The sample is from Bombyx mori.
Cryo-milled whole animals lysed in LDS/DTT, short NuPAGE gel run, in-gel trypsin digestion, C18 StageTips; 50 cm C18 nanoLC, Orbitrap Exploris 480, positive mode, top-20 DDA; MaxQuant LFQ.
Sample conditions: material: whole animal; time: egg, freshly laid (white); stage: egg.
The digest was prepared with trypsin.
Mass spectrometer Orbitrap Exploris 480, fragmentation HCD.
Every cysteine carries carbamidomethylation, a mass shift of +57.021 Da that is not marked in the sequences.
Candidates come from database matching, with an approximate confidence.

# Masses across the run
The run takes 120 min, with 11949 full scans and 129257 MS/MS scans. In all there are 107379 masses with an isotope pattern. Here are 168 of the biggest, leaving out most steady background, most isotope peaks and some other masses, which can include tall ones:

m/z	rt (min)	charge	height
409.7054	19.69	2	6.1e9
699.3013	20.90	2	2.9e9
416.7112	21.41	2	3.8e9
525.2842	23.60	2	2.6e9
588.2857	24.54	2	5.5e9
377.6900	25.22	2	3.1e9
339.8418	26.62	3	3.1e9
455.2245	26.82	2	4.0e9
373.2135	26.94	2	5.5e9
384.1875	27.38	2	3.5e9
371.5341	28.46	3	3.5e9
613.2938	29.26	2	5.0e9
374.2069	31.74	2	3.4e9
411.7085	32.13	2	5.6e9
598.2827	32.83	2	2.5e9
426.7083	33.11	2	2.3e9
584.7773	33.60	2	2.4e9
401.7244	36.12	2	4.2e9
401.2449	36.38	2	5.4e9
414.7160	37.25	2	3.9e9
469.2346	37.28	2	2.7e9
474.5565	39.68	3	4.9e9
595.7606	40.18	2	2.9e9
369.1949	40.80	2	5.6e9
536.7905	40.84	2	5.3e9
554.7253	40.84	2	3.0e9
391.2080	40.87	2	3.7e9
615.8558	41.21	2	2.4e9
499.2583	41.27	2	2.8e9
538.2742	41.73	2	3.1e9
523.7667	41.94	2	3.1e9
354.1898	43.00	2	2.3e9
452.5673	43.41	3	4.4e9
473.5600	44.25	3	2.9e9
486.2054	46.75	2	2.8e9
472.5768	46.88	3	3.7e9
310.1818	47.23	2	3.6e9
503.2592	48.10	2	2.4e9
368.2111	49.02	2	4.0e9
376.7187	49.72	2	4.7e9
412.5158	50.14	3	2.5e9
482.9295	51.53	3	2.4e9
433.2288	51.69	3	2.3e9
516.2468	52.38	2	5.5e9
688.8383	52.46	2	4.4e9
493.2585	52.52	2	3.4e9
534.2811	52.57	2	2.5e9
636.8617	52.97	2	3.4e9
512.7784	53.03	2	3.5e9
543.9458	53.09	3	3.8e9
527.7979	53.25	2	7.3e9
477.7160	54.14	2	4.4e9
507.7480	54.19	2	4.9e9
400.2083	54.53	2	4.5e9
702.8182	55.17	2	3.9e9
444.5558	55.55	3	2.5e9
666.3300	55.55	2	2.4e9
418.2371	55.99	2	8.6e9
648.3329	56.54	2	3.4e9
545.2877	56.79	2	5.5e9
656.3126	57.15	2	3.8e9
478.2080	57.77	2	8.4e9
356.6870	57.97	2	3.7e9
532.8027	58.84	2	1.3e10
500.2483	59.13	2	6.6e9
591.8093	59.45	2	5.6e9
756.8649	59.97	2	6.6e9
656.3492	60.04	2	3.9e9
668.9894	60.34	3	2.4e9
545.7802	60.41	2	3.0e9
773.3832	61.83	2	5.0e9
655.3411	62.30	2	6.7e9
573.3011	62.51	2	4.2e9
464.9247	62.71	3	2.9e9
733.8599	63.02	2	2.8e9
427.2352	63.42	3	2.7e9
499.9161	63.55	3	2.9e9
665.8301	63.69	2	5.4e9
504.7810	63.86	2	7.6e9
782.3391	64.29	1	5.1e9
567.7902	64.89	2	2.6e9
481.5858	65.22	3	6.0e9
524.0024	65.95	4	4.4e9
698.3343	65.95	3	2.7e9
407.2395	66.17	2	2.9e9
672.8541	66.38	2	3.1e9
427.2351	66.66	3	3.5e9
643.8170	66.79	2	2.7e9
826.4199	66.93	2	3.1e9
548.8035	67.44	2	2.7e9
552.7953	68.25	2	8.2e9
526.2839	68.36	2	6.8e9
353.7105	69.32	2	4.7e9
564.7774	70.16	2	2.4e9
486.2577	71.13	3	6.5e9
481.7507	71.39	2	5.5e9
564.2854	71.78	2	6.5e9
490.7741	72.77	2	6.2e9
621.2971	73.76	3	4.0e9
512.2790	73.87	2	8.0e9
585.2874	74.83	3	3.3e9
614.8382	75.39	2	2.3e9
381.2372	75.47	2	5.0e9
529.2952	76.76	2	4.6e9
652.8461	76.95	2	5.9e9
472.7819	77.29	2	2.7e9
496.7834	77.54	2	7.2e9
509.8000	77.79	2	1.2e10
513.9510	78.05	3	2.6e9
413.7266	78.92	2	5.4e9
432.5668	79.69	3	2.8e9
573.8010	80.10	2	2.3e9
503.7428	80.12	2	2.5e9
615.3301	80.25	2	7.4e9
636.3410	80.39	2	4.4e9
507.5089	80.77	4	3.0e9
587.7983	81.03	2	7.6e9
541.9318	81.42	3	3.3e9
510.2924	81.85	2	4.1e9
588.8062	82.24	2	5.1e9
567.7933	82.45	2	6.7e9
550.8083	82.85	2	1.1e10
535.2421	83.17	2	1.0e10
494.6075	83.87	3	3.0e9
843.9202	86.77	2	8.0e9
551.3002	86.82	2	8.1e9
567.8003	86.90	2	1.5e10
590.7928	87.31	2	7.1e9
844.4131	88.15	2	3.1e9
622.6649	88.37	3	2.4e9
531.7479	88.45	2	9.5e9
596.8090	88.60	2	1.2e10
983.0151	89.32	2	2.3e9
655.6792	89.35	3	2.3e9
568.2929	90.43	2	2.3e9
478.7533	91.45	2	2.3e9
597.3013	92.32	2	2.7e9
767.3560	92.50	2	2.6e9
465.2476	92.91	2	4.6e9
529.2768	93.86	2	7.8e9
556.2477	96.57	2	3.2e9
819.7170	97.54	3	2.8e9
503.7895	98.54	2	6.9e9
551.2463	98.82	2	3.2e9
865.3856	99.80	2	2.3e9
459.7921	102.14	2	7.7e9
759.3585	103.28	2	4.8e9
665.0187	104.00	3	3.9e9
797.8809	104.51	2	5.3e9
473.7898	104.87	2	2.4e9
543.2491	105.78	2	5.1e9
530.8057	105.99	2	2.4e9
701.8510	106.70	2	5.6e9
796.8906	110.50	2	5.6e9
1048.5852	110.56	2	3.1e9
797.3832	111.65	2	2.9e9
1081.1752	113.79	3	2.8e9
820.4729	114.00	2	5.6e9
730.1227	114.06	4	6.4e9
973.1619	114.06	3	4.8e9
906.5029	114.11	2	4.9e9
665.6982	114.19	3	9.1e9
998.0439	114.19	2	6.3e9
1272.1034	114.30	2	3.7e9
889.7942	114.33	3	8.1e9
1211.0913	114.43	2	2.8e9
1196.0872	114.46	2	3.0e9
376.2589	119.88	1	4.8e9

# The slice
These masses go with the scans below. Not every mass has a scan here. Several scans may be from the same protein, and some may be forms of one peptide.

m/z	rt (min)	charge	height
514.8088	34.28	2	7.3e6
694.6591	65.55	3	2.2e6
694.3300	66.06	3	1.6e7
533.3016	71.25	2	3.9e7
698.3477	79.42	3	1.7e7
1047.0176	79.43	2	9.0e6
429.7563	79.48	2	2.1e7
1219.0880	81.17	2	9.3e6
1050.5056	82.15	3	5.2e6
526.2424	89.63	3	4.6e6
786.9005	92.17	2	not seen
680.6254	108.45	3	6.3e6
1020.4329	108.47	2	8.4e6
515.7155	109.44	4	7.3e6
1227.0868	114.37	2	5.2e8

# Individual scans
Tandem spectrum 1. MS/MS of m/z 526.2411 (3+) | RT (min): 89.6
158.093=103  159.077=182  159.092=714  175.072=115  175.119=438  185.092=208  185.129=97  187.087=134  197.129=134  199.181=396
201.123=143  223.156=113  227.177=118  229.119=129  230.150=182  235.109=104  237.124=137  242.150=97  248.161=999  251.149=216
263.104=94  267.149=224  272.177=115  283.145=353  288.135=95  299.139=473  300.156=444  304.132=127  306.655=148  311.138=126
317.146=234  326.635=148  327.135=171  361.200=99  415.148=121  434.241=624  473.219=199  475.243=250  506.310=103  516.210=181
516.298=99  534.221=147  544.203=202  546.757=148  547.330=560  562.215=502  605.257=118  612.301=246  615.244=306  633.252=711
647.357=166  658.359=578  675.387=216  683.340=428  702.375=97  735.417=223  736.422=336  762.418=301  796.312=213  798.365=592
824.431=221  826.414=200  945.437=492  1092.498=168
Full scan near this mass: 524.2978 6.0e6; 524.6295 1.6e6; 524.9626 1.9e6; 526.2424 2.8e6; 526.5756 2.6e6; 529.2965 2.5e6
Top candidate: GTYYFFDAHNWR (90%)
Protein: NOT2/NOT3/NOT5 C-terminal domain-containing protein (A0A8R2DNL9)
Fragment ions: 158.09 -> y1-NH3; 159.08 -> b2; 159.09 -> imm(W); 175.12 -> y1; 304.13 -> b3-H2O; 306.66 -> y4++; 361.20 -> y2; 473.22 -> y7++; 475.24 -> y3; 546.76 -> y8++; 612.30 -> y4; 683.34 -> y5; 798.37 -> y6; 945.44 -> y7; 1092.50 -> y8

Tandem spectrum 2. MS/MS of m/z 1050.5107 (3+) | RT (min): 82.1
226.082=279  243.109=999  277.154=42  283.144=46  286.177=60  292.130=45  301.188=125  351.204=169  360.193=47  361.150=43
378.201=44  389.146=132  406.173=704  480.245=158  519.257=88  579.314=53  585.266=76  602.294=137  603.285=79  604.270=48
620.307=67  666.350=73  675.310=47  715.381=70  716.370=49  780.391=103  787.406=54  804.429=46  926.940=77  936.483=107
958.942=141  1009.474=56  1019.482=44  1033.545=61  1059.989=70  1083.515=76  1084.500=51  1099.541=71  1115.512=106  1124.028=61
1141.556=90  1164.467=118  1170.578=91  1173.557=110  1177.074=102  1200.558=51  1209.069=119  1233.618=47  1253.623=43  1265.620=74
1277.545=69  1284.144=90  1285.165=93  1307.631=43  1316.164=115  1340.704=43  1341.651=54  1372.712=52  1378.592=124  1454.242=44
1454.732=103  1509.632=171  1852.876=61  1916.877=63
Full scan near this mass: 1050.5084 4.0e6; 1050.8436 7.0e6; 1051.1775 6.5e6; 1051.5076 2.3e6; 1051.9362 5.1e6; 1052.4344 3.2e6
Top candidate: no peptide assigned

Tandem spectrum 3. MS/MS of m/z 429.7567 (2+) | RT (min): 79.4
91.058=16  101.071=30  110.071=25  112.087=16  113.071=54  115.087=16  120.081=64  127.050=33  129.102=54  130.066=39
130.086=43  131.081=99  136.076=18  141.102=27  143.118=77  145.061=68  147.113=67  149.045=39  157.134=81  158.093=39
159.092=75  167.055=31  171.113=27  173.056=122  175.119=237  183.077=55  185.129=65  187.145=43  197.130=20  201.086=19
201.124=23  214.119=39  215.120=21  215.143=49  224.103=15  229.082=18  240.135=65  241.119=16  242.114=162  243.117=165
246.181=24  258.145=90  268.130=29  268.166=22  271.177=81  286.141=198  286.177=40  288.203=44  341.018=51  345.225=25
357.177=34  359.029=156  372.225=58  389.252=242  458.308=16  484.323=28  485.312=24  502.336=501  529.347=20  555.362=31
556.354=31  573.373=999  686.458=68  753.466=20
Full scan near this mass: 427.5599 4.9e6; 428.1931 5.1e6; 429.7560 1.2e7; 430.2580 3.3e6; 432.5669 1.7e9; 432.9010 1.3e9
Top candidate: DGLALTLR (99%)
Protein: 30K protein 4 (101747018, H9B437)
Fragment ions: 112.09 -> imm(R-NH3); 143.12 -> int. GL-CO; 145.06 -> a2; 157.13 -> int. LA-CO; 158.09 -> y1-NH3; 171.11 -> int. GL; 173.06 -> b2; 175.12 -> y1; 185.13 -> int. LA; 258.15 -> a3; 268.13 -> b3-H2O; 268.17 -> int. ALT-H2O; 271.18 -> y2-NH3; 286.14 -> b3; 286.18 -> int. ALT; 288.20 -> y2; 357.18 -> b4; 372.23 -> y3-NH3; 389.25 -> y3; 484.32 -> y4-H2O; 485.31 -> y4-NH3; 502.34 -> y4; 555.36 -> y5-H2O; 573.37 -> y5; 686.46 -> y6

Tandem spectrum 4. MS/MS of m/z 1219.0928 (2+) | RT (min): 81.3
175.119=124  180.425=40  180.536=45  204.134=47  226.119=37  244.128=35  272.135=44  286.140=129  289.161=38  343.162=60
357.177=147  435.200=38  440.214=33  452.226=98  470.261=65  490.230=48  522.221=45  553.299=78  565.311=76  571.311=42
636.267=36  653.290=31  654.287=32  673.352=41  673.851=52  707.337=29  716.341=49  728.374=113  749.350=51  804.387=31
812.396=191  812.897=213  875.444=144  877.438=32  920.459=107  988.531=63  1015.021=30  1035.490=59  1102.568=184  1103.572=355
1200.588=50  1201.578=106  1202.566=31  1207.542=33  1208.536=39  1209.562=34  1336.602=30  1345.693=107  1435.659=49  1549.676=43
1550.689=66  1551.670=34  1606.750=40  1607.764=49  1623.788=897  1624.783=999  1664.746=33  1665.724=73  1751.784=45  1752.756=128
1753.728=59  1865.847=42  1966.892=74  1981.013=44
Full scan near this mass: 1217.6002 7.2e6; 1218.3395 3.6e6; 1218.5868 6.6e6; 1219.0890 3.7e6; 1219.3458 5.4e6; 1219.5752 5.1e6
Top candidate: DGLALTLRDDSNNDGRLAYGDGK at M+1 (55%) / something unlisted (45%)
Protein: 30K protein 4 (101747018, H9B437), if the peptide is right
Fragment ions: 204.13 -> y2; 286.14 -> b3; 357.18 -> b4; 470.26 -> b5; 522.22 -> y5-NH3; 553.30 -> b6-H2O; 571.31 -> b6; 1209.56 -> precursor-H2O++; 1752.76 -> y16; 1865.85 -> y17; 1966.89 -> y18

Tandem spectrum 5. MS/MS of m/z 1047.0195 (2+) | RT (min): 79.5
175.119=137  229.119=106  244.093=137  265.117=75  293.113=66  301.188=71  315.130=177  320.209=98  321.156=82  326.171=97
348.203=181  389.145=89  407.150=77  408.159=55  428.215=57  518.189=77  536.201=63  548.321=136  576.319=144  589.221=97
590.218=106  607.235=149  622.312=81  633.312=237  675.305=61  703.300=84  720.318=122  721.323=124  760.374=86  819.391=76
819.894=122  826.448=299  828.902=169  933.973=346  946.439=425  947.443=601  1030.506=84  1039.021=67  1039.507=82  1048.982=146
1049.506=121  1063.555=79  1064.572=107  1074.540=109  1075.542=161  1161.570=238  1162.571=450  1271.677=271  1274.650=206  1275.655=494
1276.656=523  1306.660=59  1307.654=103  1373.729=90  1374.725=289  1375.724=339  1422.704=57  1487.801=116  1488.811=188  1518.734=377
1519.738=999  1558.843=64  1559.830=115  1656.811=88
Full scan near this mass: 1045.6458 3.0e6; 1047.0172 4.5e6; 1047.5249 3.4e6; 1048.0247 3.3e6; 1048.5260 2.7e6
Top candidate: EYNEALVLSKPTDTWGNR (99%)
Protein: 30K protein 4 (101747018, H9B437)
Fragment ions: 175.12 -> y1; 265.12 -> a2; 293.11 -> b2; 315.13 -> int. NEA; 389.15 -> b3-H2O; 407.15 -> b3; 428.22 -> int. NEAL; 518.19 -> b4-H2O; 536.20 -> b4; 589.22 -> b5-H2O; 590.22 -> b5-NH3; 607.24 -> b5; 633.31 -> y5; 703.30 -> b6-NH3; 720.32 -> b6; 819.39 -> b7; 946.44 -> y8; 1074.54 -> y9; 1161.57 -> y10; 1274.65 -> y11; 1373.73 -> y12

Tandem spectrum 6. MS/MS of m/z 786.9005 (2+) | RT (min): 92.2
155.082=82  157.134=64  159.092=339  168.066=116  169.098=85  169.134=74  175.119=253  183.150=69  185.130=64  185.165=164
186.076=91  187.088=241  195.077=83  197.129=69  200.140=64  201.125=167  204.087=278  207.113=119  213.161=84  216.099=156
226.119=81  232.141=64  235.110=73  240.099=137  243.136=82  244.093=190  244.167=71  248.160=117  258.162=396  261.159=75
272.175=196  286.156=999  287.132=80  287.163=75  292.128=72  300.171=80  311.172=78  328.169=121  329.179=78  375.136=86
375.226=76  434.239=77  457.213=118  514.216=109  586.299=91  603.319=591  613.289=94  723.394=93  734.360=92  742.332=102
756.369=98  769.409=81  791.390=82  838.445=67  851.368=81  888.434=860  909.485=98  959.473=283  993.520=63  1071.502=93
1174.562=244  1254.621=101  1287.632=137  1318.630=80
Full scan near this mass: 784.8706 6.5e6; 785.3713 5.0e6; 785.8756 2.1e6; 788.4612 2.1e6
Top candidate: VWISQAPGMPMVEK (99%)
Protein: NOT2/NOT3/NOT5 C-terminal domain-containing protein (A0A8R2DNL9)
Fragment ions: 155.08 -> int. PG; 159.09 -> imm(W); 169.10 -> int. AP; 201.13 -> int. IS; 216.10 -> int. SQ; 226.12 -> int. APG; 258.16 -> a2; 272.18 -> int. WI-CO; 286.16 -> b2; 300.17 -> int. WI; 328.17 -> int. PMV; 375.23 -> y3; 457.21 -> int. PMVE; 514.22 -> int. PGMPM; 603.32 -> y5; 613.29 -> int. PGMPMV; 734.36 -> y6; 888.43 -> y8; 959.47 -> y9; 1174.56 -> y11

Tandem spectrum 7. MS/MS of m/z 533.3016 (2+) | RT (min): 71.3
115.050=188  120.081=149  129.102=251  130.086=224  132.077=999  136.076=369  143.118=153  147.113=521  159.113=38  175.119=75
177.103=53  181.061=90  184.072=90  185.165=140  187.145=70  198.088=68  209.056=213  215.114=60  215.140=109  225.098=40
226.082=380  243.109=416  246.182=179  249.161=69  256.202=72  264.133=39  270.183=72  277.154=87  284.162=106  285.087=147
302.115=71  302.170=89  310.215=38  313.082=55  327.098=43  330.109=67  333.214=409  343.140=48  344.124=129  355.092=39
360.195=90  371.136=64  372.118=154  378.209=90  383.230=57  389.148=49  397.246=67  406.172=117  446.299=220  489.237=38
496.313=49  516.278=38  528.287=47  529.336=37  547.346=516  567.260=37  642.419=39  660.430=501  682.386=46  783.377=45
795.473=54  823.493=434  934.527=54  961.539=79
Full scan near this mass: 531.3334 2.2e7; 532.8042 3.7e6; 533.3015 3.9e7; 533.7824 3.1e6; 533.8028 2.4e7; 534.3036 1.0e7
Top candidate: NQYLTLSVK (99%)
Protein: 30K protein 4 (101747018, H9B437)
Fragment ions: 129.10 -> y1-H2O; 130.09 -> y1-NH3; 136.08 -> imm(Y); 147.11 -> y1; 215.11 -> a2; 215.14 -> y4-NH3++; 225.10 -> b2-H2O; 226.08 -> b2-NH3; 243.11 -> b2; 246.18 -> y2; 249.16 -> int. YL-CO; 277.15 -> int. YL; 284.16 -> int. TLS-H2O; 302.17 -> int. TLS; 333.21 -> y3; 389.15 -> b3-NH3; 406.17 -> b3; 446.30 -> y4; 529.34 -> y5-H2O; 547.35 -> y5; 642.42 -> y6-H2O; 660.43 -> y6; 823.49 -> y7; 934.53 -> y8-NH3

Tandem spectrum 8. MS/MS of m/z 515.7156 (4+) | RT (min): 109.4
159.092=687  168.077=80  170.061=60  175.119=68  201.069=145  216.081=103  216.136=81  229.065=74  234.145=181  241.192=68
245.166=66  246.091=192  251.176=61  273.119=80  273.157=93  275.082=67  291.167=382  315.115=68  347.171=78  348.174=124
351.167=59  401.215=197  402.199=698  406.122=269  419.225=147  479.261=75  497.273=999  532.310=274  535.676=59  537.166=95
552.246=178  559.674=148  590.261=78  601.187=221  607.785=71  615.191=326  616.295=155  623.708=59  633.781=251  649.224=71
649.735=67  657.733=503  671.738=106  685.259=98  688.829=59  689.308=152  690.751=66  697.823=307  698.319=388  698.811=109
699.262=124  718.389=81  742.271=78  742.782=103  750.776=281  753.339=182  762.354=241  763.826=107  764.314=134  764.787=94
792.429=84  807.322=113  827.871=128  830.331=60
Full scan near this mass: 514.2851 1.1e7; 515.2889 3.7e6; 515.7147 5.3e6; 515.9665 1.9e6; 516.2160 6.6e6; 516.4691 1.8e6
Top candidate: MNCMEYAYQLW[Trp->Kynurenin]M[Oxidation]QGSK (80%) / something unlisted (20%)
Protein: 30K protein 4 (101747018, H9B437), if the peptide is right
Fragment ions: 159.09 -> imm(W); 216.14 -> y2-H2O; 229.07 -> b2-NH3; 234.15 -> y2; 246.09 -> b2; 273.12 -> int. QGS; 273.16 -> y3-H2O; 275.08 -> int. NC; 291.17 -> y3; 401.22 -> y4-H2O; 402.20 -> y4-NH3; 406.12 -> b3; 419.23 -> y4; 537.17 -> b4; 607.79 -> y10-NH3++; 616.30 -> y10++; 688.83 -> y11-H2O++; 689.31 -> y11-NH3++; 697.82 -> y11++; 698.32 -> y11++ isotope; 753.34 -> y12-H2O++; 762.35 -> y12++; 827.87 -> y13++

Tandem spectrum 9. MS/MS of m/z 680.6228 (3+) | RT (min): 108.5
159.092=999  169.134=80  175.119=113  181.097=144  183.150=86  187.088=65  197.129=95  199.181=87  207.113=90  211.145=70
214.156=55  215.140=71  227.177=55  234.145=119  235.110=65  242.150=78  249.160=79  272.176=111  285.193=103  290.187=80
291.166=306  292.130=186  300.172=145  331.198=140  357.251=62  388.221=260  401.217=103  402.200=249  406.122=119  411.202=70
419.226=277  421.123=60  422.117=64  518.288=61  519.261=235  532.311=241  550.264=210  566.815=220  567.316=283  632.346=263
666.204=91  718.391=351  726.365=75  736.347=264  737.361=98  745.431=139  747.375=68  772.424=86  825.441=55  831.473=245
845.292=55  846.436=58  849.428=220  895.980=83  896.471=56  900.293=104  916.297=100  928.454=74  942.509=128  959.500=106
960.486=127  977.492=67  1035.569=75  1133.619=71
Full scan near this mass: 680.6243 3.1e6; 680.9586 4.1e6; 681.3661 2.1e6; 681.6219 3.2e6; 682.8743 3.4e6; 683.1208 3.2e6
Top candidate: MNCMEYAYQLWMQGSK (99%)
Protein: 30K protein 4 (101747018, H9B437)
Fragment ions: 159.09 -> imm(W); 234.15 -> y2; 291.17 -> y3; 401.22 -> y4-H2O; 402.20 -> y4-NH3; 406.12 -> b3; 419.23 -> y4; 421.12 -> int. CME; 550.26 -> y5; 666.20 -> b5; 736.35 -> y6; 849.43 -> y7; 977.49 -> y8

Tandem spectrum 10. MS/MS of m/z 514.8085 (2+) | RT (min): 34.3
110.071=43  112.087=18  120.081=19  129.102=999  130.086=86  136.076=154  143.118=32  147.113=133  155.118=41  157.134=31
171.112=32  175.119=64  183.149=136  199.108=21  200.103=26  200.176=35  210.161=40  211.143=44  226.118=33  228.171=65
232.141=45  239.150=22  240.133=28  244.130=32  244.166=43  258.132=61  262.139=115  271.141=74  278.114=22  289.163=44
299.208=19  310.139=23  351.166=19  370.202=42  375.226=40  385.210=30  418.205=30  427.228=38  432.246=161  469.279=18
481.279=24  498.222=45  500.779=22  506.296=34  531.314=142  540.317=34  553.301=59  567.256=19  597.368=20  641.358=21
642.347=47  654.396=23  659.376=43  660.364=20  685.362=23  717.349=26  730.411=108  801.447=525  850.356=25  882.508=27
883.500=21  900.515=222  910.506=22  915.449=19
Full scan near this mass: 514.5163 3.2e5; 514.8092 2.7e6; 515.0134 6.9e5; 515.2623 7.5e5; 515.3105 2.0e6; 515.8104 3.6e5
Top candidate: KVAAQVGLDK (75%) / something unlisted (25%)
Fragment ions: 129.10 -> y1-H2O; 130.09 -> y1-NH3; 143.12 -> int. VA-CO; 147.11 -> y1; 171.11 -> int. VA; 200.10 -> int. AQ; 200.18 -> a2; 210.16 -> b2-H2O; 211.14 -> b2-NH3; 228.17 -> b2; 244.13 -> y2-H2O; 262.14 -> y2; 271.14 -> int. AAQ; 299.21 -> b3; 375.23 -> y3; 385.21 -> int. VGLD; 432.25 -> y4; 481.28 -> b5-NH3; 506.30 -> precursor-NH3++; 531.31 -> y5; 597.37 -> b6; 641.36 -> y6-H2O; 642.35 -> y6-NH3; 654.40 -> b7; 659.38 -> y6; 730.41 -> y7; 801.45 -> y8; 882.51 -> b9; 900.52 -> y9

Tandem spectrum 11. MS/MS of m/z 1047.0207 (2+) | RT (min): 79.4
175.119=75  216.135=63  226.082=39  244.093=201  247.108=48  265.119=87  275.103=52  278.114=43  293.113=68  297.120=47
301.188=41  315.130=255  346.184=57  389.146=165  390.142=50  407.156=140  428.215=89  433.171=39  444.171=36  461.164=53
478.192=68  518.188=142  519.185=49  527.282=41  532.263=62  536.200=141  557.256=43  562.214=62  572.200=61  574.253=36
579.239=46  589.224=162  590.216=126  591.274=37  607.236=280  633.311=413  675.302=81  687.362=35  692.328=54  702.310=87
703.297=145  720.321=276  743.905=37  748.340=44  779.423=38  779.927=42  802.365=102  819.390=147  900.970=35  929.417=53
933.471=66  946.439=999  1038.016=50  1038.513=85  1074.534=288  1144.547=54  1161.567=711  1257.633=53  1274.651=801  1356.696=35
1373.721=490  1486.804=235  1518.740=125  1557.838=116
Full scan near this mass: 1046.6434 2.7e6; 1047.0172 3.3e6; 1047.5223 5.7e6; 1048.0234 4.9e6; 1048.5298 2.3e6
The same precursor as scan 5 and at about the same time. Recurring here: that scan's b7, y1, y5, y8, y9, y10, y11 and y12.
Top candidate: EYNEALVLSKPTDTWGNR (99%)
Protein: 30K protein 4 (101747018, H9B437)
Fragment ions: 175.12 -> y1; 216.14 -> int. SK; 226.08 -> int. NE-H2O; 244.09 -> int. NE; 265.12 -> a2; 275.10 -> b2-H2O; 278.11 -> int. YN; 293.11 -> b2; 297.12 -> int. NEA-H2O; 315.13 -> int. NEA; 346.18 -> y3; 389.15 -> b3-H2O; 407.16 -> b3; 428.22 -> int. NEAL; 478.19 -> int. YNEA; 518.19 -> b4-H2O; 532.26 -> y4; 536.20 -> b4; 579.24 -> a5; 589.22 -> b5-H2O; 590.22 -> b5-NH3; 607.24 -> b5; 633.31 -> y5; 687.36 -> y12++; 692.33 -> a6; 702.31 -> b6-H2O; 703.30 -> b6-NH3; 720.32 -> b6; 743.91 -> y13++; 748.34 -> y6; 779.42 -> y14++; 779.93 -> y14++ isotope; 802.37 -> b7-NH3; 819.39 -> b7; 900.97 -> y16++; 929.42 -> y8-NH3; 946.44 -> y8; 1038.02 -> precursor-H2O++; 1038.51 -> precursor-NH3++; 1074.53 -> y9; 1144.55 -> y10-NH3; 1161.57 -> y10; 1257.63 -> y11-NH3; 1274.65 -> y11; 1356.70 -> y12-NH3; 1373.72 -> y12; 1486.80 -> y13; 1557.84 -> y14

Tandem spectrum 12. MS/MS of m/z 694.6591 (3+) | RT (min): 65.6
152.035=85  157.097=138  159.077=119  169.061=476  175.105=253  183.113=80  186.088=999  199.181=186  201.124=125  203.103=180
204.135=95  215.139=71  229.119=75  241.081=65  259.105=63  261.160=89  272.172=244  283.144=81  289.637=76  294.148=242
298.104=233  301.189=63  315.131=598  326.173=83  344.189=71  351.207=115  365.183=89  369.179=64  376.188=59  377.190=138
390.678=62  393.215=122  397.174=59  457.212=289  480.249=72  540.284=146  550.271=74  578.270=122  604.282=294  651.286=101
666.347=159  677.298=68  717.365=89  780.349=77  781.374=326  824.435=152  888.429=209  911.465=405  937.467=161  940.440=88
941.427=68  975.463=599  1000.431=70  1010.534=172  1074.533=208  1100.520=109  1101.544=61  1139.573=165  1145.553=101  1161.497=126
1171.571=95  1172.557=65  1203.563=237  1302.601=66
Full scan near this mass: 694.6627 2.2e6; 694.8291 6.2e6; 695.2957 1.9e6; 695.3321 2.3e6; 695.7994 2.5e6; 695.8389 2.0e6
Top candidate: TTPTQNHMAYGVN[Deamidated]SVEGFK (99%)
Protein: 30K protein 4 (101747018, H9B437)
Fragment ions: 175.11 -> a2; 203.10 -> b2; 351.21 -> y3; 390.68 -> b7++; 480.25 -> y4; 666.35 -> y6; 780.35 -> b7; 781.37 -> y7; 937.47 -> y9; 940.44 -> y17++; 1100.52 -> y10; 1171.57 -> y11; 1302.60 -> y12

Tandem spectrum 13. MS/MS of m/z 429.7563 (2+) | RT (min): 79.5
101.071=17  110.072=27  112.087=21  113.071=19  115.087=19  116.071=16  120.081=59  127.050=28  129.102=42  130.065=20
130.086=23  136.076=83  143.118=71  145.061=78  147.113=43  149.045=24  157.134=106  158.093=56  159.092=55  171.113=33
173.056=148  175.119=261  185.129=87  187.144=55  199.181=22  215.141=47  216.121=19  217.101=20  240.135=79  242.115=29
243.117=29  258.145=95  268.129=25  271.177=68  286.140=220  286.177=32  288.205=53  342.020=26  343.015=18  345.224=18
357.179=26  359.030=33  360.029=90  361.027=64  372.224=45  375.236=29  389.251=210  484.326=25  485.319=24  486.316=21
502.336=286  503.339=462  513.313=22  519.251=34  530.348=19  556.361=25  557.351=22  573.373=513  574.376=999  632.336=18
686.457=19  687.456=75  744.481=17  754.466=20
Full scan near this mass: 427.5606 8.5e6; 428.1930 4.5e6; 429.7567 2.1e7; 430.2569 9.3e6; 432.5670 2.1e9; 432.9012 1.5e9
The same precursor as scan 3 and at about the same time. Shared peaks include that scan's b3, b4, y1, y2, y3, y4, y5 and y6.
Top candidate: DGLALTLR (99%)
Protein: 30K protein 4 (101747018, H9B437)
Fragment ions: 112.09 -> imm(R-NH3); 143.12 -> int. GL-CO; 145.06 -> a2; 157.13 -> int. LA-CO; 158.09 -> y1-NH3; 171.11 -> int. GL; 173.06 -> b2; 175.12 -> y1; 185.13 -> int. LA; 187.14 -> int. LT-CO; 215.14 -> int. LT; 258.15 -> a3; 268.13 -> b3-H2O; 271.18 -> y2-NH3; 286.14 -> b3; 286.18 -> int. ALT; 288.21 -> y2; 357.18 -> b4; 372.22 -> y3-NH3; 389.25 -> y3; 484.33 -> y4-H2O; 502.34 -> y4; 573.37 -> y5; 686.46 -> y6

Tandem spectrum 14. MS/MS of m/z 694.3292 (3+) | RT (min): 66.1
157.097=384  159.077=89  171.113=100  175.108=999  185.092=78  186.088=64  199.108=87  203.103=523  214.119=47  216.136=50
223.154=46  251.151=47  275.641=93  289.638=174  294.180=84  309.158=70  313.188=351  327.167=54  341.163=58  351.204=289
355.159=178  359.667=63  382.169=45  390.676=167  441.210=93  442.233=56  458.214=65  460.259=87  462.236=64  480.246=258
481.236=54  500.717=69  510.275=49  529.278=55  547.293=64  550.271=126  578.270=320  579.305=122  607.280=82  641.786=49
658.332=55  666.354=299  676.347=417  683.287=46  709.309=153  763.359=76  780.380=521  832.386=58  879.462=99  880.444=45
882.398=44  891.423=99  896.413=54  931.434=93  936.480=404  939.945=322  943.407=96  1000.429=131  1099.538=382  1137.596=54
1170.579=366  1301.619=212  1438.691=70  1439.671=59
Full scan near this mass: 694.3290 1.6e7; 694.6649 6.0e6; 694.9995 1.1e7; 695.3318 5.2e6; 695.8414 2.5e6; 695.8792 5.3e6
Against scan 12, this peptide measures about 0.99 Da lighter. The peaks in common include scan 12's b2, y3, y4 and y6. Shifted by that mass, divided by the ion's charge: scan 12's y7 to 780.38, y9 to 936.48, y10 to 1099.54, y11 to 1170.58, y17++ to 939.95.
Top candidate: TTPTQNHMAYGVNSVEGFK (99%)
Protein: 30K protein 4 (101747018, H9B437)
Fragment ions: 157.10 -> int. GV; 171.11 -> int. TP-CO; 175.11 -> a2; 185.09 -> b2-H2O; 199.11 -> int. TP; 203.10 -> b2; 214.12 -> int. VN; 294.18 -> y2; 309.16 -> int. PTQ-H2O; 327.17 -> int. PTQ; 351.20 -> y3; 382.17 -> b7-NH3++; 441.21 -> int. PTQN; 462.24 -> y4-H2O; 480.25 -> y4; 550.27 -> y10++; 578.27 -> int. PTQNH; 579.31 -> y5; 666.35 -> y6; 709.31 -> int. PTQNHM; 763.36 -> y7-NH3; 780.38 -> y7; 832.39 -> y15-NH3++; 879.46 -> y8; 882.40 -> y16-H2O++; 891.42 -> y16++; 931.43 -> y17-NH3++; 936.48 -> y9; 939.95 -> y17++; 1099.54 -> y10; 1170.58 -> y11; 1301.62 -> b12; 1438.69 -> y13

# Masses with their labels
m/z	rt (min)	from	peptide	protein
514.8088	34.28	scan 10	KVAAQVGLDK (uncertain)	-
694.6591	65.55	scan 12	TTPTQNHMAYGVN[Deamidated]SVEGFK	30K protein 4 (H9B437)
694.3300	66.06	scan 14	TTPTQNHMAYGVNSVEGFK	30K protein 4 (H9B437)
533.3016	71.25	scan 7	NQYLTLSVK	30K protein 4 (H9B437)
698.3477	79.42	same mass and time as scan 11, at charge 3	EYNEALVLSKPTDTWGNR	30K protein 4 (H9B437)
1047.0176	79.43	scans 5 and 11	EYNEALVLSKPTDTWGNR	30K protein 4 (H9B437)
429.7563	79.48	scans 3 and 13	DGLALTLR	30K protein 4 (H9B437)
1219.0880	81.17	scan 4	DGLALTLRDDSNNDGRLAYGDGK at M+1 (uncertain)	30K protein 4 (H9B437), if the peptide is right
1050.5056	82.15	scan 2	unassigned	-
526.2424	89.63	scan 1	GTYYFFDAHNWR	NOT2/NOT3/NOT5 C-terminal domain-containing protein (A0A8R2DNL9)
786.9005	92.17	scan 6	VWISQAPGMPMVEK	NOT2/NOT3/NOT5 C-terminal domain-containing protein (A0A8R2DNL9)
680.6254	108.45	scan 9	MNCMEYAYQLWMQGSK	30K protein 4 (H9B437)
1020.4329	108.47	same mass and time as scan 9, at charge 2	MNCMEYAYQLWMQGSK	30K protein 4 (H9B437)
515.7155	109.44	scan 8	MNCMEYAYQLW[Trp->Kynurenin]M[Oxidation]QGSK (uncertain)	30K protein 4 (H9B437), if the peptide is right
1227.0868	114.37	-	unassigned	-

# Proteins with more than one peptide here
- Scans 1 and 6: 2 peptides of NOT2/NOT3/NOT5 C-terminal domain-containing protein (A0A8R2DNL9). These scans cover residues 397-410 and 417-428 of its 453 residues.
- Scans 3, 5, 7, 9, 11, 12, 13 and 14: 5 peptides of 30K protein 4 (101747018, H9B437). These scans cover residues 72-87, 114-121, 166-193 and 215-232 of its 255 residues. Scans 4 and 8 may belong here too.